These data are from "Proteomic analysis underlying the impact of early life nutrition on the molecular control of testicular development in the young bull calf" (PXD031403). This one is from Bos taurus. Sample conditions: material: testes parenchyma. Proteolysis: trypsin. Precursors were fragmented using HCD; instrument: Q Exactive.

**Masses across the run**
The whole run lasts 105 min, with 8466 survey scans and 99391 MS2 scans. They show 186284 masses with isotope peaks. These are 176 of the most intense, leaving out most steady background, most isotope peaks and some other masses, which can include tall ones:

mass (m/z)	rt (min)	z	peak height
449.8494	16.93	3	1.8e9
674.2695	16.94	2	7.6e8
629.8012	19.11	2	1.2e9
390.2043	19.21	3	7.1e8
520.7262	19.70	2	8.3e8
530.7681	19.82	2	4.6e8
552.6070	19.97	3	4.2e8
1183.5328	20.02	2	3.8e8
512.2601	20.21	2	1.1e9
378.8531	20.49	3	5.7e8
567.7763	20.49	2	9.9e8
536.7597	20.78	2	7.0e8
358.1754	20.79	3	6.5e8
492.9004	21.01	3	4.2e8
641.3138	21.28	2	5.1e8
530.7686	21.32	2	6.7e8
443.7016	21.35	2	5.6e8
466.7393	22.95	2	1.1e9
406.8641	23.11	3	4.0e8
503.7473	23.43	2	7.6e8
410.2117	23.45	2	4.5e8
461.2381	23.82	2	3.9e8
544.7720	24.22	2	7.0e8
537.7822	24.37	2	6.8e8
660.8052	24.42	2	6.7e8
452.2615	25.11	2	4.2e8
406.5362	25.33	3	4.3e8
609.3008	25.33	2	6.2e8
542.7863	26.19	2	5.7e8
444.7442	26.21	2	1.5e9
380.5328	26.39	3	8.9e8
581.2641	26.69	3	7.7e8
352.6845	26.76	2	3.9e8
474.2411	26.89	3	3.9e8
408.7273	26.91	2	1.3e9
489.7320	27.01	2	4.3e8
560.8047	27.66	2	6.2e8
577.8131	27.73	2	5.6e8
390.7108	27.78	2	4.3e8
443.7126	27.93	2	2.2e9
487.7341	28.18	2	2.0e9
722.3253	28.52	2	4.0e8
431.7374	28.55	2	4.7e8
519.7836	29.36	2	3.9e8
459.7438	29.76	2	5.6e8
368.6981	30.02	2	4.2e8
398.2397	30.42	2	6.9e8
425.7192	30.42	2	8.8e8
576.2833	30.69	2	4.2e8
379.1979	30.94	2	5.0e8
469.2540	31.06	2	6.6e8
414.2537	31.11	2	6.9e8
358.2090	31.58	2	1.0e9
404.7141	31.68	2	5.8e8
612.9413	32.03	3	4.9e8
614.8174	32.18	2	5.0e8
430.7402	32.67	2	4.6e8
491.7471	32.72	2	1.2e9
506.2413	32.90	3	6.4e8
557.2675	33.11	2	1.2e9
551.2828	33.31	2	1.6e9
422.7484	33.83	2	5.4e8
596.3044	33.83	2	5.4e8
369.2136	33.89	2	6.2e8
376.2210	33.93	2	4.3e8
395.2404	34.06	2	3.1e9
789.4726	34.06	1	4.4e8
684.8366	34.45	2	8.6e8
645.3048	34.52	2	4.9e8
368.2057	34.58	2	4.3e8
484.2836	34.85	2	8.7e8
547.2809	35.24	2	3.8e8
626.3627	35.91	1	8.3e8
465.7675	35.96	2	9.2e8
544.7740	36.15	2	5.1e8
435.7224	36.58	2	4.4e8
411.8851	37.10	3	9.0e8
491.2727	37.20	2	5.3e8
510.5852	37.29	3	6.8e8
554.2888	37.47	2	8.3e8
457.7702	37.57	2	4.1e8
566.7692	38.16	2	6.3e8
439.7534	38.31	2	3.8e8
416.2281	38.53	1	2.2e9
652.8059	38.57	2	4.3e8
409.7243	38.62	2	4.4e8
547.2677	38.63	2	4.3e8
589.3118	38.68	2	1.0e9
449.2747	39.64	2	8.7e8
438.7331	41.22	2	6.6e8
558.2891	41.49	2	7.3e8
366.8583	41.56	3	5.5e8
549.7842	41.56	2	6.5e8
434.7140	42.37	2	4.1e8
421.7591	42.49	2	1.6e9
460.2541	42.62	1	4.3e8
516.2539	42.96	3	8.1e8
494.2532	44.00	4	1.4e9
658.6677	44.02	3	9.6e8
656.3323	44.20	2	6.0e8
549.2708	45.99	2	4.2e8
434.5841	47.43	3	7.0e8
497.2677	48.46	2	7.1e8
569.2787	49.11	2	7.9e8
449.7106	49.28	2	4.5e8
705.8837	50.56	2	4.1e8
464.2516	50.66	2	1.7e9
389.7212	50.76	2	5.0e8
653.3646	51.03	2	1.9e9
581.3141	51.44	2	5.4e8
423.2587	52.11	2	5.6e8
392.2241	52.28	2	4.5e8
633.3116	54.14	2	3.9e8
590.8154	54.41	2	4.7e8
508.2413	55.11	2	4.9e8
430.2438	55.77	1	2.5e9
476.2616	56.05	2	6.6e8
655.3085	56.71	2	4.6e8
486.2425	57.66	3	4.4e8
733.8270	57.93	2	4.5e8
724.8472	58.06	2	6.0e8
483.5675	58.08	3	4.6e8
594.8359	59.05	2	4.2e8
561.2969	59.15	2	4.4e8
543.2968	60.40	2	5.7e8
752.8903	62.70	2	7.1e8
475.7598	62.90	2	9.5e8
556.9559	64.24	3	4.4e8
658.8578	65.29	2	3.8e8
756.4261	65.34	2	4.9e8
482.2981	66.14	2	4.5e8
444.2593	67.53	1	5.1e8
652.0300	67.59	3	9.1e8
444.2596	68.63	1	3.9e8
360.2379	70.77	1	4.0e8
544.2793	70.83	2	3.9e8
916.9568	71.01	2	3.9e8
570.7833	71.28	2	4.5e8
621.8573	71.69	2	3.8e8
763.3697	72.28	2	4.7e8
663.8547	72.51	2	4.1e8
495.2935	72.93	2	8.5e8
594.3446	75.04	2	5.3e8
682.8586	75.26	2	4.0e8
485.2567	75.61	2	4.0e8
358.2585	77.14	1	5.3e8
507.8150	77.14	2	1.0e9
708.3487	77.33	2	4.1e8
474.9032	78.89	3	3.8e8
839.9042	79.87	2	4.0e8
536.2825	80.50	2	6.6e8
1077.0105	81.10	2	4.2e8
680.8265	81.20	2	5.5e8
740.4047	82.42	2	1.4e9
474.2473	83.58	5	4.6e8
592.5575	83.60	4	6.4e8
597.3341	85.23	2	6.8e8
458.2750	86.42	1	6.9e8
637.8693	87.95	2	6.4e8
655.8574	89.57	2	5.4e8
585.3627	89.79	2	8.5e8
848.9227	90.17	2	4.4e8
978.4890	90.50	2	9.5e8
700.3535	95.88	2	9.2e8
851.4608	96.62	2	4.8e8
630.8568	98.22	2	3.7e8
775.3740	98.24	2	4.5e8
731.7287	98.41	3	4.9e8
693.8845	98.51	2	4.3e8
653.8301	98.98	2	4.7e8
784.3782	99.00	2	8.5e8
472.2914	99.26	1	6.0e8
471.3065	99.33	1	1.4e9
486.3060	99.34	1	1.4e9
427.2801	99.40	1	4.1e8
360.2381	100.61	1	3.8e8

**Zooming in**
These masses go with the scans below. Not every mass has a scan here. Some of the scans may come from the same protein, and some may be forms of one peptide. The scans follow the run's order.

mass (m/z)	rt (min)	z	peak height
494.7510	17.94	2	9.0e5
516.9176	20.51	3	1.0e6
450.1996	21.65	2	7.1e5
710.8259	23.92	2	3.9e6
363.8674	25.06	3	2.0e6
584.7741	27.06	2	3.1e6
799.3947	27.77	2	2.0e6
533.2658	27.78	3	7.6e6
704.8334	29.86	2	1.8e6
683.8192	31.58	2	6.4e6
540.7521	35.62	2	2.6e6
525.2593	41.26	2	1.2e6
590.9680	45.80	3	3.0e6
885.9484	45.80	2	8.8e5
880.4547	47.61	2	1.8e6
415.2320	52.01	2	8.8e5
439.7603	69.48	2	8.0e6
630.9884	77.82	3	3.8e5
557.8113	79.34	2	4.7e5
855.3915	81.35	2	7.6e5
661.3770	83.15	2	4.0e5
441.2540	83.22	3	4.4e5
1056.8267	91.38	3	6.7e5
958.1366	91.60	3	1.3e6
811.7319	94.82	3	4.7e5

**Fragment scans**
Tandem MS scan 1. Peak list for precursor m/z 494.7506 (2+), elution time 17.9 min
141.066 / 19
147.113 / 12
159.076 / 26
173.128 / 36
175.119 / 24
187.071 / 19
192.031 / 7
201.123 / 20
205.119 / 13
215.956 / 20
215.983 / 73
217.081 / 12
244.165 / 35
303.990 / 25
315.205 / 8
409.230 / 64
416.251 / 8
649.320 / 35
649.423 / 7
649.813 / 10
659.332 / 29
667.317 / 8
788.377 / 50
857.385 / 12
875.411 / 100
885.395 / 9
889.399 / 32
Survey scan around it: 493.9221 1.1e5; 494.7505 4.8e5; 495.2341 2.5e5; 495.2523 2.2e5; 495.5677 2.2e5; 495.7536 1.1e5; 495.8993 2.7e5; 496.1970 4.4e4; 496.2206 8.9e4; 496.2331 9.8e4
Peaks accounted for:
ion	m/z
y1	147.113
a2	173.128
b2	201.123
SE internal	217.081
y2	244.165
y3	315.205
y4	416.251
y6	659.332
y7	788.377
y8	875.411
Putative peptide: LSEDQTAPK, probability 0.99
Protein: Treacle ribosome biogenesis factor 1 (TCOF1, E1BHU1)

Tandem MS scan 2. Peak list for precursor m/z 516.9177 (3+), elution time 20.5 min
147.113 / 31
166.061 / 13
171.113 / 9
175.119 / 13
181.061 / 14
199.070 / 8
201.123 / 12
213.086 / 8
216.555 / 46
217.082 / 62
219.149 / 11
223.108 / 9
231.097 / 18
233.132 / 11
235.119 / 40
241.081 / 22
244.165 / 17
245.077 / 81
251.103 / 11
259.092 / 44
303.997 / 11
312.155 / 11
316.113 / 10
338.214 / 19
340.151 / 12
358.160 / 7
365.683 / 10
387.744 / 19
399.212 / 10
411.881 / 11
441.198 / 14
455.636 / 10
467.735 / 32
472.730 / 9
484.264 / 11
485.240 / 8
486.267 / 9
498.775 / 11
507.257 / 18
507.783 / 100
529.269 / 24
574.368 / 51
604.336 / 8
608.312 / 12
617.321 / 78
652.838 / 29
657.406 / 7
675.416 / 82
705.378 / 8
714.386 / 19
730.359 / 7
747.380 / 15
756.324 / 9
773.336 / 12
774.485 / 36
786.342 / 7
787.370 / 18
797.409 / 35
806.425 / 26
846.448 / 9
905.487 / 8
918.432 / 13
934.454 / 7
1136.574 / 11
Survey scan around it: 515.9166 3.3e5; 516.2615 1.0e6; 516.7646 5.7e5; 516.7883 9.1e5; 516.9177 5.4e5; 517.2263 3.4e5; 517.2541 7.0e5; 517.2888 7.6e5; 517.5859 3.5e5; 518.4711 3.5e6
Peaks accounted for:
ion	m/z
y1	147.113
a2	217.082
b2	245.077
b3	316.113
y12^3	411.881
y5	604.336
y12-18^2	608.312
y12^2	617.321
y13^2	652.838
y6	705.378
y7	806.425
y8	905.487
y11	1136.574
Putative peptide: DEAPGSSVTTEEAKK, probability 0.99
Protein: X-ray repair cross-complementing protein 5 (XRCC5, A0AAA9T9H6)

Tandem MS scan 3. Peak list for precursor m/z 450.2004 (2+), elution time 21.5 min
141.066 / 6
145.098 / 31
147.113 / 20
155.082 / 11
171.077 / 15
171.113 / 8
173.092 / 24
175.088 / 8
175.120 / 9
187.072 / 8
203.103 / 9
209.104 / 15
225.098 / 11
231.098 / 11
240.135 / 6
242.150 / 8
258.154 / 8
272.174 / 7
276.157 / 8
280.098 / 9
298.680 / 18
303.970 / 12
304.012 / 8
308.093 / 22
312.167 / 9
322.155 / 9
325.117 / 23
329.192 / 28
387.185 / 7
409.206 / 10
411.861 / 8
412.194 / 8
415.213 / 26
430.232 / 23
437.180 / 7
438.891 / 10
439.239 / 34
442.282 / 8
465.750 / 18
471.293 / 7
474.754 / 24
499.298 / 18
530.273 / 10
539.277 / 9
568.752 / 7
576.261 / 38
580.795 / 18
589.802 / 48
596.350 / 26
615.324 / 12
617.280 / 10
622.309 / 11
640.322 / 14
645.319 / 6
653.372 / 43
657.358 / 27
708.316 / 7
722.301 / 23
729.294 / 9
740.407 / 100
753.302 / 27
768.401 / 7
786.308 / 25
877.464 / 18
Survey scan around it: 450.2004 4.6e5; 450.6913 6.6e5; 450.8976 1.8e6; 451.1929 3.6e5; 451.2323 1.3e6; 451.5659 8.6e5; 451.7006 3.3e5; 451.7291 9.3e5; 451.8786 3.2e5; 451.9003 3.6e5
Peaks accounted for:
ion	m/z
b2	171.113
y1	175.120
y2-64	258.154
y2	322.155
y3	437.180
y5	729.294
y6	786.308
Putative peptide: LGEYDM(ox)R, probability 0.90
Protein: Vitamin K-dependent protein C (PROC, P00745)
Apparently also in the isolation window: ATTEAHSGPGIGPR (3+), giving b2 173.092, y2 272.174, y3 329.192, y5 499.298, y6 596.350, y7 653.372, y8 740.407, y9 877.464

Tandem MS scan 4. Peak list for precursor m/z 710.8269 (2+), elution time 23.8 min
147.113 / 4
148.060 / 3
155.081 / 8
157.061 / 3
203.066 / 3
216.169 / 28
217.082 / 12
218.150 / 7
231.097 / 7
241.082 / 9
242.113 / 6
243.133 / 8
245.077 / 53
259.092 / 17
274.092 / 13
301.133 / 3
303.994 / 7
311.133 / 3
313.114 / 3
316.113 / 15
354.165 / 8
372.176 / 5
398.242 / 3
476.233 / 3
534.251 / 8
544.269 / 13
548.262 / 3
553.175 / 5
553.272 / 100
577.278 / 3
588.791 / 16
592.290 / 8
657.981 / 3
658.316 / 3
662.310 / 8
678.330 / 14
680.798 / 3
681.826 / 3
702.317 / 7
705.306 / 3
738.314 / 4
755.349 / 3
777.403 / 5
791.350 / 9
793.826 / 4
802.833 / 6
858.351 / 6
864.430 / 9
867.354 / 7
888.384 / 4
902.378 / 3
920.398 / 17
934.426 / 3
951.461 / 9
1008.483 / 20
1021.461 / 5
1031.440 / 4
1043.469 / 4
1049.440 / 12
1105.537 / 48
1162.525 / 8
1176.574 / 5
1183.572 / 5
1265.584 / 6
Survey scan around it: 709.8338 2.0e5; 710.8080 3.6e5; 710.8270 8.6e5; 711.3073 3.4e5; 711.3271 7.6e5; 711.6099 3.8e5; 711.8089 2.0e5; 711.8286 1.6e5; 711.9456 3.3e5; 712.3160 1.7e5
Against scan 2, this peptide measures about 128.09 Da lighter. Shared peaks include that scan's b2, b3 and y1. Shifted by that mass: that scan's y5 to 476.233 (y4 here), y6 to 577.278 (y5 here), y7 to 678.330 (y6 here), y8 to 777.403 (y7 here), y11 to 1008.483 (y10 here).
Peaks accounted for:
ion	m/z
y1	147.113
PG internal	155.081
a2	217.082
y2	218.150
TE internal	231.097
EE-18 internal	241.082
PGS internal	242.113
b2	245.077
EE internal	259.092
b3	316.113
y4	476.233
y11-18^2	544.269
y11^2	553.272
y5	577.278
y12^2	588.791
y6	678.330
prec-17^2	702.317
y7	777.403
y8	864.430
y9	951.461
y10	1008.483
y11	1105.537
y12	1176.574
Putative peptide: DEAPGSSVTTEEAK, probability 0.99
Protein: X-ray repair cross-complementing protein 5 (XRCC5, A0AAA9T9H6)

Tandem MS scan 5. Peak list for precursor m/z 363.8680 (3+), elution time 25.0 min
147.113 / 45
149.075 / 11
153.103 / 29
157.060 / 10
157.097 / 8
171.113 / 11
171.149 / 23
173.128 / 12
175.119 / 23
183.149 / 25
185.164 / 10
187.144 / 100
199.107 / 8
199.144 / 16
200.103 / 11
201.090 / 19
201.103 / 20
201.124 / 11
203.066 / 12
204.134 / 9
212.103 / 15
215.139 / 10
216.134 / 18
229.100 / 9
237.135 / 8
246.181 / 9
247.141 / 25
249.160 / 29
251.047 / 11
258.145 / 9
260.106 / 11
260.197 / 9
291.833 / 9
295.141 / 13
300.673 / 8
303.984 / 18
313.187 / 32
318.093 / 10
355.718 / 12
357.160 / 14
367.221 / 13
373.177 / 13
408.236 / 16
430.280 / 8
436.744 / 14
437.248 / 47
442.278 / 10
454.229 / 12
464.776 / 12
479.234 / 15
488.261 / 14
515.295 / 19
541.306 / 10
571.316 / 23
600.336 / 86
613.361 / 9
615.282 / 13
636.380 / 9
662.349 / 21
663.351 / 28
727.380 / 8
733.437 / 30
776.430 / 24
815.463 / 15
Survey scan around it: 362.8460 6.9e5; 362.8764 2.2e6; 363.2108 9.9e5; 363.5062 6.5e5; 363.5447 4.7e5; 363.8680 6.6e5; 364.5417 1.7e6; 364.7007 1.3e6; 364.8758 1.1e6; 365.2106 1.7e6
Peaks accounted for:
ion	m/z
y1	147.113
y3^2	173.128
a2	201.103
b2	229.100
y2	246.181
b3	357.160
y7^2	367.221
b7^2	373.177
y9-17^2	488.261
y6	636.380
y7	733.437
Putative peptide: PMQPGPHVVK, probability 0.98
Protein: Filamin B (FLNB, E1BKX7)

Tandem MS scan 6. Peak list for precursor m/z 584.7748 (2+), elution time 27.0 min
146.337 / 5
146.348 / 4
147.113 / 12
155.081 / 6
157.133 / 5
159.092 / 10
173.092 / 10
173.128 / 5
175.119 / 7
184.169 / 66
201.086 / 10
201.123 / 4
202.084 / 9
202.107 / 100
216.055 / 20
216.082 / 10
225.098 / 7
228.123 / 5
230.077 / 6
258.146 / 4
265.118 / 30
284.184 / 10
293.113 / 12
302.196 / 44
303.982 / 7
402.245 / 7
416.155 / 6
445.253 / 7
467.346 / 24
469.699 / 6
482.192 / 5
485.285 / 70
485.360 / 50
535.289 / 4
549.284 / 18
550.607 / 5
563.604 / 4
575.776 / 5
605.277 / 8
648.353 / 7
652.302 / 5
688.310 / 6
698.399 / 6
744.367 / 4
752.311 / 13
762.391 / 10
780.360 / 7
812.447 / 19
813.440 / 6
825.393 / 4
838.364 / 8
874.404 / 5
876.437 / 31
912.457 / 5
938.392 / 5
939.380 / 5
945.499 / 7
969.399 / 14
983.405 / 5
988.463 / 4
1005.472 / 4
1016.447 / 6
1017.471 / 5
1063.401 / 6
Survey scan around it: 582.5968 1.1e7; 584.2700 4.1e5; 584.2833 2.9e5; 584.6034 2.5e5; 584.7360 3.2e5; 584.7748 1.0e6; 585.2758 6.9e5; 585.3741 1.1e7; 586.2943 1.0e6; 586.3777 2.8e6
Peaks accounted for:
ion	m/z
y1	175.119
a2	265.118
b2	293.113
y3	402.245
y4-64	485.285
y4	549.284
prec-18^2	575.776
y5	648.353
y6-64	698.399
y6	762.391
y7	876.437
y8-17	988.463
y8	1005.472
Putative peptide: YENNVM(ox)NIR, probability 0.99
Protein: Protein phosphatase 3 catalytic subunit alpha (PPP3CA, P48452)
Apparently also in the isolation window: NDWM(ox)EAEEK (2+), giving y1 147.113, b2 230.077, b3 416.155, y5 605.277, y6 752.311, y7 938.392

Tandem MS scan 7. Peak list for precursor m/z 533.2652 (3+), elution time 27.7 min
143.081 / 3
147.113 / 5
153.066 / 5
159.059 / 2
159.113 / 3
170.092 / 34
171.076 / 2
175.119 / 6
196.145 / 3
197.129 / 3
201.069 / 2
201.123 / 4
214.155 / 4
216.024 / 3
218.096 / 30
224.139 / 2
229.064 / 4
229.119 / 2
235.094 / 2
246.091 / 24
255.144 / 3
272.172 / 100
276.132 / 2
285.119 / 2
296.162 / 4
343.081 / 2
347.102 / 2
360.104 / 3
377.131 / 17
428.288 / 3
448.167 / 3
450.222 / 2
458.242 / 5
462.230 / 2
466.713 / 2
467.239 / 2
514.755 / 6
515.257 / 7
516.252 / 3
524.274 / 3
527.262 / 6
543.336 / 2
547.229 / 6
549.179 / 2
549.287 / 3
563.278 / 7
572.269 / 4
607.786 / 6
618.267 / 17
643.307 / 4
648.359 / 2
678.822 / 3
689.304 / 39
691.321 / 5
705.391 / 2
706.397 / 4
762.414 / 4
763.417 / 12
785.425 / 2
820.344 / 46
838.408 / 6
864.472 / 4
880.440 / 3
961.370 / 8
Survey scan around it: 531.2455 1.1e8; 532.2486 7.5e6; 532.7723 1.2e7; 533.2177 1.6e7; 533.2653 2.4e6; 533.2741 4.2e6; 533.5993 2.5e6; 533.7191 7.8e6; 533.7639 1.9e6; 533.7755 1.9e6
Peaks accounted for:
ion	m/z
y1	147.113
a2	214.155
b2-18	224.139
b3-17	296.162
y4	450.222
b10-18^2	466.713
y10^2	514.755
y10^2 13C	515.257
b11-18^2	516.252
prec-18^3	527.262
y5	549.287
y11^2	572.269
y12^2	607.786
y13^2	643.307
y6	648.359
y14^2	678.822
y7	785.425
Putative peptide: QLAAADGGEHVVSSEK, probability 0.90
Protein: Treacle ribosome biogenesis factor 1 (TCOF1, E1BHU1)
Apparently also in the isolation window: NMMAAC(cam)DPR (2+), giving y1 175.119, b2 246.091, y2 272.172, b3 377.131, b4 448.167, y4 547.229, y5 618.267, y6 689.304, y7 820.344

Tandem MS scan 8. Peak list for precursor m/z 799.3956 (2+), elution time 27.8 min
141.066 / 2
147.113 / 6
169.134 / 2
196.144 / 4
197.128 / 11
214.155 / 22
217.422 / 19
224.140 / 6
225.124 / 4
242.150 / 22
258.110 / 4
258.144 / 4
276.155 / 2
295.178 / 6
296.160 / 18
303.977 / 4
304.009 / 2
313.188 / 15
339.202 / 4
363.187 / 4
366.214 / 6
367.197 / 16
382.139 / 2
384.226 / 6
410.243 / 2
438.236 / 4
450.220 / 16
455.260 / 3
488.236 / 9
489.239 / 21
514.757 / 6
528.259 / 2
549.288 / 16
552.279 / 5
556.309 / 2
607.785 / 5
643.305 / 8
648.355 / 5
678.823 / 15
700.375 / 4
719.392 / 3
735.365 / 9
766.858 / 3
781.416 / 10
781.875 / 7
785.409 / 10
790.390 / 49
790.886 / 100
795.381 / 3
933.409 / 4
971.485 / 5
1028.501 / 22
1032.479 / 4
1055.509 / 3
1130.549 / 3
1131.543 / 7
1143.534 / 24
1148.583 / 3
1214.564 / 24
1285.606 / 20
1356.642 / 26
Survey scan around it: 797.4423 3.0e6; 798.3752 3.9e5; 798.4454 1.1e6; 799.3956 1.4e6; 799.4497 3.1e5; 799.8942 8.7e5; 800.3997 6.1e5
Same neutral mass as scan 7, in a different charge state and at about the same time. Shared peaks include that scan's y4, y5, y6, y7, y10^2, y12^2, y13^2 and y14^2.
Peaks accounted for:
ion	m/z
y1	147.113
a2	214.155
b2-18	224.140
b2-17	225.124
b2	242.150
AAD internal	258.110
y2-18	258.144
y2	276.155
b3-18	295.178
b3-17	296.160
b3	313.188
y3	363.187
b4-18	366.214
b4-17	367.197
b4	384.226
b5-17	438.236
y4	450.220
b5	455.260
y10^2	514.757
y5	549.288
b6-18	552.279
y12^2	607.785
y13^2	643.305
y6	648.355
y14^2	678.823
y15^2	735.365
y7	785.409
prec-18^2	790.390
prec-17^2	790.886
b10-17	933.409
y9	971.485
y10	1028.501
b11-17	1032.479
b12-18	1130.549
b12-17	1131.543
y11	1143.534
b12	1148.583
y12	1214.564
y13	1285.606
y14	1356.642
Putative peptide: QLAAADGGEHVVSSEK, probability 0.99
Protein: Treacle ribosome biogenesis factor 1 (TCOF1, E1BHU1)

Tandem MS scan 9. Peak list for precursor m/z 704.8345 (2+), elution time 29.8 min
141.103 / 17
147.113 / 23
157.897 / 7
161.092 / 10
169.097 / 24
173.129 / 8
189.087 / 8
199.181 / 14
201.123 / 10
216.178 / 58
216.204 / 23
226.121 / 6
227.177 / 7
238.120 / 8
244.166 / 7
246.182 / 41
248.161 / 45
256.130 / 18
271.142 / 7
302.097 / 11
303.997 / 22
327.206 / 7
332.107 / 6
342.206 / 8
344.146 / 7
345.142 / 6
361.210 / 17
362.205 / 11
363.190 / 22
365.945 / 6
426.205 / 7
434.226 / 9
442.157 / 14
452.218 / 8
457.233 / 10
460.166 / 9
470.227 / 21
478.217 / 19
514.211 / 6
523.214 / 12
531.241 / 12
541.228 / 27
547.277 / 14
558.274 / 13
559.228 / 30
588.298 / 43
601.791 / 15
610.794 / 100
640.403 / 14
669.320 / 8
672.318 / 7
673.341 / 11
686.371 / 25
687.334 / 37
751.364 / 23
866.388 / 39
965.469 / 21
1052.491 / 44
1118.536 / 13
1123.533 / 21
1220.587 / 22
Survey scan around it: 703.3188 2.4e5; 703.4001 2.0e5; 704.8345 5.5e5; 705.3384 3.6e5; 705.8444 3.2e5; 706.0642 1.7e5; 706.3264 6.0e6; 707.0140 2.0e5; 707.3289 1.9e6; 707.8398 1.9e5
Peaks accounted for:
ion	m/z
y1	147.113
a2	161.092
b2	189.087
SPA-18 internal	238.120
SPA internal	256.130
ESQ internal	345.142
y3	362.205
b5-18	426.205
PASVD internal	470.227
y5	588.298
y11-18^2	601.791
y11^2	610.794
y6	751.364
y7	866.388
y8	965.469
y9	1052.491
y10	1123.533
y11	1220.587
Putative peptide: TSPASVDYPESQK, probability 0.99
Protein: Chromosome alignment-maintaining phosphoprotein 1 (CHAMP1, A0AAA9T9D3)

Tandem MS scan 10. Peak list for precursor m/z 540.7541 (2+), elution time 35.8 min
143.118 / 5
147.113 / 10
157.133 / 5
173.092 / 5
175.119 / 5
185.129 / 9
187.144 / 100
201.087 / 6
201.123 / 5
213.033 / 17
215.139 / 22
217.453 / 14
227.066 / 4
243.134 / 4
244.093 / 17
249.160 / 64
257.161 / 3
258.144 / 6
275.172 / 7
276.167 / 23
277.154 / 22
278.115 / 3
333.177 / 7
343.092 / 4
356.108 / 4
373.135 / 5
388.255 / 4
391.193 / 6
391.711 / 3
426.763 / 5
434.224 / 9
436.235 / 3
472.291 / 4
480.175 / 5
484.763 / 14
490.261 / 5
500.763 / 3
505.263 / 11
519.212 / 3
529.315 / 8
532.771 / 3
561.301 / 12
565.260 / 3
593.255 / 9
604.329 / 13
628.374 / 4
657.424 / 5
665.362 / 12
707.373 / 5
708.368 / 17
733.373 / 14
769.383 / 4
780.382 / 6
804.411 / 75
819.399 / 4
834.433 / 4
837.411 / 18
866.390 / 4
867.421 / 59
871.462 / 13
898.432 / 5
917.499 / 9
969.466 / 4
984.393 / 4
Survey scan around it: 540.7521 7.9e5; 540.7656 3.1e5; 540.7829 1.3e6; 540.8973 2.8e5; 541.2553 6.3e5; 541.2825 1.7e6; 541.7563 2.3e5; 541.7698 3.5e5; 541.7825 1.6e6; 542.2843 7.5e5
Peaks accounted for:
ion	m/z
y1	175.119
b2-17	227.066
b2	244.093
y2	276.167
b3-17	356.108
b3	373.135
y3	391.193
y4	490.261
y5	561.301
y6	708.368
y7-18	819.399
y7	837.411
Putative peptide: DQEFAVDTR, probability 0.99
Protein: Filamin B (FLNB, E1BKX7)

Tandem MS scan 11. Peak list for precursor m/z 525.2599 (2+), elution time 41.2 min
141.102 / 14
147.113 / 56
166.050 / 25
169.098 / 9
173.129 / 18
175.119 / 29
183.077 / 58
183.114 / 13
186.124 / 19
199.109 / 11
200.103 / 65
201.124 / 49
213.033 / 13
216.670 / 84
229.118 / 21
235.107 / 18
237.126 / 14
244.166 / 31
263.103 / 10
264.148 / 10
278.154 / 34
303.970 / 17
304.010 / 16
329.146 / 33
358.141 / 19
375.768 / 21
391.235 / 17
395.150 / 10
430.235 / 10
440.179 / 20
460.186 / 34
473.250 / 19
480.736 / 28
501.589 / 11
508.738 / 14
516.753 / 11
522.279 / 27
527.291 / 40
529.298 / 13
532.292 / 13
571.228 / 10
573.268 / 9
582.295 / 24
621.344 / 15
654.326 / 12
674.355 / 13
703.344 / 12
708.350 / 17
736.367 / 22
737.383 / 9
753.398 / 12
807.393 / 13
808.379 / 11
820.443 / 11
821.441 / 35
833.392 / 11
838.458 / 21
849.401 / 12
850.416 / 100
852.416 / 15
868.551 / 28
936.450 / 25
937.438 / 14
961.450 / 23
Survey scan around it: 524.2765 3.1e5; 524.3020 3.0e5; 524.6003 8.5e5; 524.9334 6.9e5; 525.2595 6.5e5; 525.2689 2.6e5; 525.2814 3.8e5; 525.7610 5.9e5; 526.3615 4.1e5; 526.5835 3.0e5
Peaks accounted for:
ion	m/z
y1	147.113
b2-17	183.077
b2	200.103
y2	278.154
NDV internal	329.146
y3	391.235
NDVM internal	460.186
y8-18^2	480.736
y4	522.279
y5	621.344
y6	736.367
y7-17	833.392
y7	850.416
y8-17	961.450
Putative peptide: AQNDVMIMK, probability 0.99
Protein: B-cell receptor-associated protein 29 (BCAP29, Q32KL9)

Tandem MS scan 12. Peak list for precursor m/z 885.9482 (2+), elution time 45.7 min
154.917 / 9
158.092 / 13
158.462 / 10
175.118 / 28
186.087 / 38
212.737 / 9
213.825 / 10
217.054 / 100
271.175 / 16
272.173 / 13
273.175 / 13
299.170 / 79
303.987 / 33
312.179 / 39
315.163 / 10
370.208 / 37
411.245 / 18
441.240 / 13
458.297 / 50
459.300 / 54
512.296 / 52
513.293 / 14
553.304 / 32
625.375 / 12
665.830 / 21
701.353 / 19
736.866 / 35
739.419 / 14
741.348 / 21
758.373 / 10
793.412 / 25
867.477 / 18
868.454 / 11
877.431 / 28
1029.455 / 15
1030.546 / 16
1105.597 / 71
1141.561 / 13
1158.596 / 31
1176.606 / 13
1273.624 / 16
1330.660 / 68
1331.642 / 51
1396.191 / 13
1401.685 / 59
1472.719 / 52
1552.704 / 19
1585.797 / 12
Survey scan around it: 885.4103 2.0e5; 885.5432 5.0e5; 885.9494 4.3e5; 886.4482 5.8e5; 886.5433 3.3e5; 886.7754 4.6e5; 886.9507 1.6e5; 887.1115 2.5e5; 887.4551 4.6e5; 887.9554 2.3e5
Peaks accounted for:
ion	m/z
a2	158.092
y1	175.118
b2	186.087
a3	271.175
b3	299.170
y2	312.179
b4	370.208
y3	411.245
b5	441.240
y4	512.296
y5	625.375
y11^2	665.830
y12^2	701.353
y13^2	736.866
y6	739.419
b8	741.348
y14^2	793.412
y7	867.477
prec-17^2	877.431
y8	1030.546
y9-17	1141.561
y9	1158.596
y10	1273.624
y11	1330.660
y12	1401.685
y13	1472.719
y14	1585.797
Putative peptide: NALAAGDQYQNITVHR, probability 0.99
Protein: X-ray repair cross-complementing protein 5 (XRCC5, A0AAA9T9H6)

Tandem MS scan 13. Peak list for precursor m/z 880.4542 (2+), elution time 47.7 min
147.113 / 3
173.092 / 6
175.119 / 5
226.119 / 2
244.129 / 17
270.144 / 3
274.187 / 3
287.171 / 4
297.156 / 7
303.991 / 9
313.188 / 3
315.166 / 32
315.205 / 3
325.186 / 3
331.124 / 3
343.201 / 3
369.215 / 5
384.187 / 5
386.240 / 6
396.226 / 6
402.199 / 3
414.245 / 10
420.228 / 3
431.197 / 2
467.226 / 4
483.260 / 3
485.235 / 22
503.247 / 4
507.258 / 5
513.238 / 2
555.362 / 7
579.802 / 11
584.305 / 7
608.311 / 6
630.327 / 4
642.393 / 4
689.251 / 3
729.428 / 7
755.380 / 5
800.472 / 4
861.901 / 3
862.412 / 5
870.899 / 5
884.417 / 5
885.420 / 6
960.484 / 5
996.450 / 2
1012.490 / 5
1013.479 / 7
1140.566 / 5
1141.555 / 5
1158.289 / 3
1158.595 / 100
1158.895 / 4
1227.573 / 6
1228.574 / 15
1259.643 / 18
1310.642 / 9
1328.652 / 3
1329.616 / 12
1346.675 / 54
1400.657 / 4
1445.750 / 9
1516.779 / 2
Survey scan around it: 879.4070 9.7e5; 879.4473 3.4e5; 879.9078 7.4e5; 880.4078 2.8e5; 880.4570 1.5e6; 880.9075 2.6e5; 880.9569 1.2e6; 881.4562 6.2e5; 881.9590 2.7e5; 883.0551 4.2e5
Peaks accounted for:
ion	m/z
b2	173.092
y1	175.119
b3-18	226.119
b3	244.129
y2	274.187
a4	287.171
b4-18	297.156
AAAV internal	313.188
b4	315.166
SPAI internal	369.215
b5-18	396.226
b6-18	483.260
y5	555.362
y11^2	579.802
b7-18	584.305
y12^2	630.327
y6	642.393
y7	729.428
b11-18	1013.479
y11	1158.595
y12	1259.643
y13	1346.675
y14	1445.750
y15	1516.779
Putative peptide: TAAAVSTPTC(cam)ASSPAIVR, probability 0.99
Protein: Treacle ribosome biogenesis factor 1 (TCOF1, E1BHU1)
Apparently also in the isolation window: VGSDATSQQEFTSC(cam)LK (2+), giving y1 147.113, y3 420.228, y4 507.258, y5 608.311, y6 755.380, y7 884.417, y10 1227.573

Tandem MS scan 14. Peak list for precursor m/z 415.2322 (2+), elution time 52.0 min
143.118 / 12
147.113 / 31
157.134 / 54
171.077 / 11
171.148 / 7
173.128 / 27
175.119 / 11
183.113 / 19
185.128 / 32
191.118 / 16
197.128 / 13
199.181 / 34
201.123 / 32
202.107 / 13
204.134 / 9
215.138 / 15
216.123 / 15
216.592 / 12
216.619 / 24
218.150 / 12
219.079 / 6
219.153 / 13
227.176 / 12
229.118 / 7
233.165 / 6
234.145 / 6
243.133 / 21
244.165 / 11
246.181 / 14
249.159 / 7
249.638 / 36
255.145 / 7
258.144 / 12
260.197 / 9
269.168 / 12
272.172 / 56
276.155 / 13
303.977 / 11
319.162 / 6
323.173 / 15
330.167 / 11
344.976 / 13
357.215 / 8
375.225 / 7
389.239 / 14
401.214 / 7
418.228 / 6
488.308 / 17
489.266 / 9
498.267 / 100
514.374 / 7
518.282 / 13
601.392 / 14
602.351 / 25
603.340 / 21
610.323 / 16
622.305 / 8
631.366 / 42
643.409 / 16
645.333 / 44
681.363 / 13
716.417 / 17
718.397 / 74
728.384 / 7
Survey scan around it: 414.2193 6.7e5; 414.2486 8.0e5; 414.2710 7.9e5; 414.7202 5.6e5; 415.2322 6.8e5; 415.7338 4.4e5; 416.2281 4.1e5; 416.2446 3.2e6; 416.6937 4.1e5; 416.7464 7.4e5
Peaks accounted for:
ion	m/z
a2	157.134
y1	175.119
b2	185.128
y4^2	249.638
y2-17	255.145
y2	272.172
y5^2	323.173
y3	401.214
y4	498.267
y5	645.333
Putative peptide: ALFPEPR, probability 0.98
Protein: Chromosome alignment-maintaining phosphoprotein 1 (CHAMP1, A0AAA9T9D3)

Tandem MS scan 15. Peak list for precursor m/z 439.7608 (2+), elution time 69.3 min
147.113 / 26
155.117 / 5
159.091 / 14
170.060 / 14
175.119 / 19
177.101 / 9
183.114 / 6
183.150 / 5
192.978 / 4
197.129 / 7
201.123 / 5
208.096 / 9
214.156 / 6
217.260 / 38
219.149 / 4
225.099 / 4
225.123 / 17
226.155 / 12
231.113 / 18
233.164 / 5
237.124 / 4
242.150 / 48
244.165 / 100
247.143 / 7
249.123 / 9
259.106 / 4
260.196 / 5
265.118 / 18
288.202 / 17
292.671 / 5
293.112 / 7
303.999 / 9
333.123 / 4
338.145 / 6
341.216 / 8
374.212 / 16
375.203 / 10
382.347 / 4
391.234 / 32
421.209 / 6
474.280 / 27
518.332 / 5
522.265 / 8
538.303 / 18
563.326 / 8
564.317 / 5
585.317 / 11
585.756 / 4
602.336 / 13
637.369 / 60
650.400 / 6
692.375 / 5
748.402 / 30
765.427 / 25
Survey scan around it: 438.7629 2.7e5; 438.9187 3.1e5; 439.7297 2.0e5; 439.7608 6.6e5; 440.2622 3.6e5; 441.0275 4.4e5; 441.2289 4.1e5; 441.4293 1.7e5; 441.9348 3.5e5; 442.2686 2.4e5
Peaks accounted for:
ion	m/z
y1	147.113
a2	214.156
VF-28 internal	219.149
b2-17	225.123
y2-18	226.155
b2	242.150
y2	244.165
VF internal	247.143
b3	341.216
QVF internal	375.203
y3	391.234
y4	538.303
y5	637.369
y6-17	748.402
y6	765.427
Putative peptide: IQVFFPK, probability 0.99
Protein: Treacle ribosome biogenesis factor 1 (TCOF1, E1BHU1)

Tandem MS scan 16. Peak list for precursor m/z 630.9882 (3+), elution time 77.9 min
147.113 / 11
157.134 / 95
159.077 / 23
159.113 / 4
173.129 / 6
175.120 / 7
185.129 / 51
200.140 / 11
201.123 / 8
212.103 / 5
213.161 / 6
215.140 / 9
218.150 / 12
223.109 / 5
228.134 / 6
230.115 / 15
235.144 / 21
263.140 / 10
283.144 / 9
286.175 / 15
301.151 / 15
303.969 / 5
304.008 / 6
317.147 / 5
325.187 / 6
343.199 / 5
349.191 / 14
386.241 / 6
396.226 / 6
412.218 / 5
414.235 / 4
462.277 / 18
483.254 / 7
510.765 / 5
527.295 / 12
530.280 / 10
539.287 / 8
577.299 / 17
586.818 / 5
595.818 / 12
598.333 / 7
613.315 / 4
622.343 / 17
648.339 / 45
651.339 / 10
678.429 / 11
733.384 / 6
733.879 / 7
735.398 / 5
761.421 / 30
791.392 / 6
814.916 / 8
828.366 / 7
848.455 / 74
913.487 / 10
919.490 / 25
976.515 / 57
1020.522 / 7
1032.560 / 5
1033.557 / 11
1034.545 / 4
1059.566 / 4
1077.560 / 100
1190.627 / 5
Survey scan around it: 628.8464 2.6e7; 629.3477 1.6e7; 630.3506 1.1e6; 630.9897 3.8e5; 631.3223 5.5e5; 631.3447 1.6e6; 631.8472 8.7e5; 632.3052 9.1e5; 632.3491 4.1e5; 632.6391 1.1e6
Peaks accounted for:
ion	m/z
y1	175.120
a2	235.144
b2	263.140
y10^2	510.765
y5	527.295
y12-18^2	586.818
y12^2	595.818
y6	598.333
y13-17^2	651.339
y14^2	733.384
y7	735.398
y15^2	814.916
y10	1020.522
y12	1190.627
Putative peptide: YVYFQGIGDIHAPSAPR, probability 0.90
Protein: RNA polymerase II subunit A C-terminal domain phosphatase (CTDP1, A0AAA9TD32)
Apparently also in the isolation window: AITGASLADIMAK (2+), giving y1 147.113, b2 185.129, y2 218.150, b3 286.175, b4 343.199, y3 349.191, b5 414.235, y4 462.277, y5 577.299, y6 648.339, y7 761.421, y8 848.455, y9 919.490, y10 976.515, y11 1077.560

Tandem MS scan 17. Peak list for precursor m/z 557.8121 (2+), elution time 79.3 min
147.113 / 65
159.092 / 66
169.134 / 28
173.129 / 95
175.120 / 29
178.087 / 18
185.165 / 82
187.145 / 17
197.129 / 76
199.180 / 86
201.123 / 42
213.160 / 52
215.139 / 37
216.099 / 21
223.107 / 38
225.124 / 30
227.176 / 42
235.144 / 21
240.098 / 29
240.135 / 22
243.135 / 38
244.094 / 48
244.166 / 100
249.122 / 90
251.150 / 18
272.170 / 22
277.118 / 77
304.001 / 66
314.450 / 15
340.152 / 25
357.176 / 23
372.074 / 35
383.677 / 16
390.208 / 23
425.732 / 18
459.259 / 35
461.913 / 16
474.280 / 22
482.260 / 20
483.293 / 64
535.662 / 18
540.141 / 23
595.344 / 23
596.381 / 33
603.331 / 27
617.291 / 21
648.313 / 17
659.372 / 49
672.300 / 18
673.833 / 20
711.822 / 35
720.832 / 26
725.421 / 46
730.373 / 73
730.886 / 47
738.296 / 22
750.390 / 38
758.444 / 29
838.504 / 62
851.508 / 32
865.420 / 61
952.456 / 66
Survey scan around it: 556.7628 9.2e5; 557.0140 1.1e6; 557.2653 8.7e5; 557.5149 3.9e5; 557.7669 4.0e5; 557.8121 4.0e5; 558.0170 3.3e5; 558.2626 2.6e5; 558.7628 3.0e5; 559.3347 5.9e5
Peaks accounted for:
ion	m/z
y1	147.113
PAA internal	240.135
y2	244.166
a2	249.122
b2	277.118
b3	390.208
y5	483.293
y6	596.381
y7	725.421
y8	838.504
Putative peptide: FEIELPAAPK, probability 0.99
Protein: Regulator of MON1-CCZ1 (RMC1, E1BHW7)
Apparently also in the isolation window: YSDFEWLR (2+), giving y1 175.120, y3 474.280, y5 750.390, y6 865.420, y7 952.456

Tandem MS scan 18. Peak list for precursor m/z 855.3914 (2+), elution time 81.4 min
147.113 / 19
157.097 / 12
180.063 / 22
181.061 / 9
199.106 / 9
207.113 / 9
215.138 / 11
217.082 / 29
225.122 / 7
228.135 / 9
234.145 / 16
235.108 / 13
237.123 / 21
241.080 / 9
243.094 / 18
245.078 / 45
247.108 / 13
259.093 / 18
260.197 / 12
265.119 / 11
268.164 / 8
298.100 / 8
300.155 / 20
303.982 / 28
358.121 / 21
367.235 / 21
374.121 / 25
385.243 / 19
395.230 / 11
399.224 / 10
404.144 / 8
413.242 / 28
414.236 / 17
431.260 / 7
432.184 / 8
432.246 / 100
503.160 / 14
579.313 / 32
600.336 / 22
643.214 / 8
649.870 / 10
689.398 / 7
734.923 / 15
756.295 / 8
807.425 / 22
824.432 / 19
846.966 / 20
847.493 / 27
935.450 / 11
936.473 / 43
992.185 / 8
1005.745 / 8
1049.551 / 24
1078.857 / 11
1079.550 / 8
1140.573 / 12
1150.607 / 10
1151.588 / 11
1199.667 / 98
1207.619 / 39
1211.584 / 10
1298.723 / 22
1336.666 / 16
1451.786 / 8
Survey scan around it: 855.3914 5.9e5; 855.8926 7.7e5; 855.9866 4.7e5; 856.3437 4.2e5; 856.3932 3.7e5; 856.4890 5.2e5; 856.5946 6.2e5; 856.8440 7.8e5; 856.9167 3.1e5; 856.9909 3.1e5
Peaks accounted for:
ion	m/z
y1	147.113
a2	217.082
y2	234.145
b2	245.078
b3	374.121
y4-18	414.236
y4	432.246
b4	503.160
y5	579.313
b6-18	643.214
y7	807.425
y8	936.473
y9	1049.551
y10	1150.607
y11	1207.619
y12	1336.666
Putative peptide: DEEEGTIEDLFPTSK, probability 0.99
Protein: X-ray repair cross-complementing protein 5 (XRCC5, A0AAA9T9H6)

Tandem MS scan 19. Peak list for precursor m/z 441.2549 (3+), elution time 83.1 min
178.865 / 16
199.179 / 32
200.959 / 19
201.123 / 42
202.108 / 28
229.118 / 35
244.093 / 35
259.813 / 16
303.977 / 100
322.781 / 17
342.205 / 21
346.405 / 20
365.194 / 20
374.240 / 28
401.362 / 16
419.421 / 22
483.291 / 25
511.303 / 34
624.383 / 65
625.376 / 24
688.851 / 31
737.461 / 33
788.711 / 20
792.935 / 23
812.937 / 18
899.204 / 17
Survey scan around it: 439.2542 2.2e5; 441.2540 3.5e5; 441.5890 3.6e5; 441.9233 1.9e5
Peaks accounted for:
ion	m/z
b2	244.093
LDI internal	342.205
IHN internal	365.194
y3	374.240
y8^2	483.291
y4	511.303
y5	624.383
y6	737.461
Putative peptide: DQLDIIIHNLK, probability 0.99
Protein: X-ray repair cross-complementing protein 5 (XRCC5, A0AAA9T9H6)

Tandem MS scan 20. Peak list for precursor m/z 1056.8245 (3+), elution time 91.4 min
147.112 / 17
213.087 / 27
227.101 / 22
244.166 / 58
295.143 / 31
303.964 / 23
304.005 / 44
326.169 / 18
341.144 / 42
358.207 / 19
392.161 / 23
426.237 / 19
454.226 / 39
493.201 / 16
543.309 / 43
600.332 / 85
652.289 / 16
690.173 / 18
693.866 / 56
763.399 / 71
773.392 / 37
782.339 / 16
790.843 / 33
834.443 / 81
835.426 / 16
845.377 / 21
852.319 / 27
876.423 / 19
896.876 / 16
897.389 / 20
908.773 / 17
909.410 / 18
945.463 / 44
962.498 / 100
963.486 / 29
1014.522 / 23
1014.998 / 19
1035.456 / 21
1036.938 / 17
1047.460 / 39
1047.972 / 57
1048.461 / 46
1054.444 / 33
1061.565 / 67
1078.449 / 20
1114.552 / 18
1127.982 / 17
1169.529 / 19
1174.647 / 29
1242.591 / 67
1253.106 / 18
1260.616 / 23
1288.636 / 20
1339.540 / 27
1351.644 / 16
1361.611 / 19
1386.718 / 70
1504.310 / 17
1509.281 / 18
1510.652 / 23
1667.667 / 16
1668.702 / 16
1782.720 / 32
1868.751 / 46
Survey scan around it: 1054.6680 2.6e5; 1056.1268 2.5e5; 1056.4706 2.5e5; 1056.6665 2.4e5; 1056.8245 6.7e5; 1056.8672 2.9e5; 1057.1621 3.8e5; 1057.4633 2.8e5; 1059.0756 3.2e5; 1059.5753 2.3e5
Peaks accounted for:
ion	m/z
y1	147.112
PDL internal	326.169
PFM(ox) internal	392.161
y5	543.309
y6	600.332
y13^2	693.866
y7	763.399
y8	834.443
y9-17	945.463
y9	962.498
b19^2	1054.444
y10	1061.565
b9	1078.449
y21^2	1114.552
y11	1174.647
y13	1386.718
b15	1668.702
b16	1782.720
Putative peptide: DSPFM(ox)AYIHPASGDYNPDLVQAYGPGLEK, probability 0.90
Protein: Filamin B (FLNB, E1BKX7)

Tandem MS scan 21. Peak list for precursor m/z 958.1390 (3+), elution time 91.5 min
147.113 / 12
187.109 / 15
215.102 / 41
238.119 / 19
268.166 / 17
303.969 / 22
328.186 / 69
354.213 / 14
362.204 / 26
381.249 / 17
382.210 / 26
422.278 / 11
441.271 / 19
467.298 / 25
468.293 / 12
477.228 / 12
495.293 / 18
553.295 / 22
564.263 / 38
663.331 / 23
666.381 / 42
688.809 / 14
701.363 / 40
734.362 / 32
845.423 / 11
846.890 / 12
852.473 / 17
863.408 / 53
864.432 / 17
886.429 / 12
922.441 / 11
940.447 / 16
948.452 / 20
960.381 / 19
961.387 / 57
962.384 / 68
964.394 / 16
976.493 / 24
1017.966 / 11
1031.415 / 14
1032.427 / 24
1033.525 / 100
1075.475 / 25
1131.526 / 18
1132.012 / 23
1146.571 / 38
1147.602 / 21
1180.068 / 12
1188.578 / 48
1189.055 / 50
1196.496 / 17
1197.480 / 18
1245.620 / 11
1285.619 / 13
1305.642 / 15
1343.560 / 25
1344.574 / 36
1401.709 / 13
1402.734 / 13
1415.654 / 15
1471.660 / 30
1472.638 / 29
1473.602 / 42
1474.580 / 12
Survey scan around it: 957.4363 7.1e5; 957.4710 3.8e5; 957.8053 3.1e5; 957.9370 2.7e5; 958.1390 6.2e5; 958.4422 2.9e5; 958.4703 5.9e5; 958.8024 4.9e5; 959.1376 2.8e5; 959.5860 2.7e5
Peaks accounted for:
ion	m/z
y1	147.113
PGL internal	268.166
y4	362.204
PGLL internal	381.249
y5	477.228
b6	553.295
y6	564.263
y7	663.331
b7	666.381
y15^2	701.363
y8	734.362
b9	852.473
y9	863.408
y19-18^2	864.432
y10	976.493
y11	1033.525
y26^2	1245.620
y27-17^2	1285.619
y15	1401.709
b15	1471.660
Putative peptide: VGEPGLLSVDC(cam)SEAGPGTLGLEAVSDSGAK, probability 0.90
Protein: Filamin B (FLNB, E1BKX7)

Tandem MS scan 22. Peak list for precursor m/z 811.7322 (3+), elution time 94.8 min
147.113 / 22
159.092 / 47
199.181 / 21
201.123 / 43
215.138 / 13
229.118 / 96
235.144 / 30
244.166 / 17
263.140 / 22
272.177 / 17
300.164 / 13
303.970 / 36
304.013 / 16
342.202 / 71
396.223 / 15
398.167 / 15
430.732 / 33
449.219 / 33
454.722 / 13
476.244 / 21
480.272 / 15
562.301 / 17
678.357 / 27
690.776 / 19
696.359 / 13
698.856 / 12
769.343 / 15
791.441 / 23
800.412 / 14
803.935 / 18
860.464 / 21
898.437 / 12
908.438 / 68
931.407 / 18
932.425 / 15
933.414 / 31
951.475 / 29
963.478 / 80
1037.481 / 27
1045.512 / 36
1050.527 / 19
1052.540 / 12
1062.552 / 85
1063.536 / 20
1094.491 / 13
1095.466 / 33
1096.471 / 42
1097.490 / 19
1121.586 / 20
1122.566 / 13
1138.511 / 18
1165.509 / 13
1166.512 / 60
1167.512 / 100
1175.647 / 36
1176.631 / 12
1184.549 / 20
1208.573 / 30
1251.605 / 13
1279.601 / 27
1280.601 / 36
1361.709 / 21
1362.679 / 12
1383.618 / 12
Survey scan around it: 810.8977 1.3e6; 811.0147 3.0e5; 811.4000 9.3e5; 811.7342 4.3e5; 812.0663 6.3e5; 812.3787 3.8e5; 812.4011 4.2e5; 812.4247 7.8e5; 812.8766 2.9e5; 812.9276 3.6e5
Peaks accounted for:
ion	m/z
y1	147.113
b7^2	396.223
y8^2	454.722
b8^2	476.244
b6	678.357
y6	696.359
b12^2	698.856
b7	791.441
y8	908.438
b8	951.475
y9	1037.481
b10	1121.586
y10-17	1167.512
y10	1184.549
Putative peptide: HVDVLNLC(cam)VAQFEPDSADYIK, probability 0.99
Protein: Small ribosomal subunit protein mS22 (MRPS22, P82649)
Apparently also in the isolation window: YVWLVYEQEGPLK (2+), giving b2 263.140, b3 449.219, b4 562.301, y7 800.412, y8 963.478, y9 1062.552, y11 1361.709

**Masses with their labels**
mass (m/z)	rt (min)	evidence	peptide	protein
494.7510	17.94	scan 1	LSEDQTAPK	TCOF1
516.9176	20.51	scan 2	DEAPGSSVTTEEAKK	XRCC5
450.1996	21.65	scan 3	LGEYDM(ox)R	PROC
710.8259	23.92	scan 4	DEAPGSSVTTEEAK	XRCC5
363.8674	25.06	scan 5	PMQPGPHVVK	FLNB
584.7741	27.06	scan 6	YENNVM(ox)NIR	PPP3CA
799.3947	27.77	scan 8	QLAAADGGEHVVSSEK	TCOF1
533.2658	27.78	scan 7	QLAAADGGEHVVSSEK	TCOF1
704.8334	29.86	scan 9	TSPASVDYPESQK	CHAMP1
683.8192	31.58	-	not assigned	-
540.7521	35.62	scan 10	DQEFAVDTR	FLNB
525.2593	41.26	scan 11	AQNDVMIMK	BCAP29
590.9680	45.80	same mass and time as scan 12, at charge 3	NALAAGDQYQNITVHR	XRCC5
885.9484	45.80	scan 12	NALAAGDQYQNITVHR	XRCC5
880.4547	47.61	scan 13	TAAAVSTPTC(cam)ASSPAIVR	TCOF1
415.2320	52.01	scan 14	ALFPEPR	CHAMP1
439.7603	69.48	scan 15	IQVFFPK	TCOF1
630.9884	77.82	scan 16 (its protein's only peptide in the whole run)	YVYFQGIGDIHAPSAPR	CTDP1 (rests on one peptide)
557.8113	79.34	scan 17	FEIELPAAPK	RMC1
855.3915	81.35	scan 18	DEEEGTIEDLFPTSK	XRCC5
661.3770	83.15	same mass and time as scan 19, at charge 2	DQLDIIIHNLK	XRCC5
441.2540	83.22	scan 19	DQLDIIIHNLK	XRCC5
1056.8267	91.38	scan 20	DSPFM(ox)AYIHPASGDYNPDLVQAYGPGLEK	FLNB
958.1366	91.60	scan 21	VGEPGLLSVDC(cam)SEAGPGTLGLEAVSDSGAK	FLNB
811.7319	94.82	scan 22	HVDVLNLC(cam)VAQFEPDSADYIK	MRPS22

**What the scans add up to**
- Scans 1, 7, 8, 13 and 15: 4 peptides of Treacle ribosome biogenesis factor 1 (TCOF1, E1BHU1). These scans cover residues 375-381, 603-620, 1321-1329 and 1338-1353 of its 1458 residues.
- Scans 2, 4, 12, 18 and 19: 5 peptides of X-ray repair cross-complementing protein 5 (XRCC5, A0AAA9T9H6). These scans cover residues 66-81, 145-155, 467-481 and 690-704 of its 783 residues.
- Scans 5, 10, 20 and 21: 4 peptides of Filamin B (FLNB, E1BKX7). These scans cover residues 420-429, 629-657, 961-969 and 1148-1177 of its 2633 residues.
- Scans 9 and 14: 2 peptides of Chromosome alignment-maintaining phosphoprotein 1 (CHAMP1, A0AAA9T9D3). These scans cover residues 546-558 and 637-643 of its 900 residues.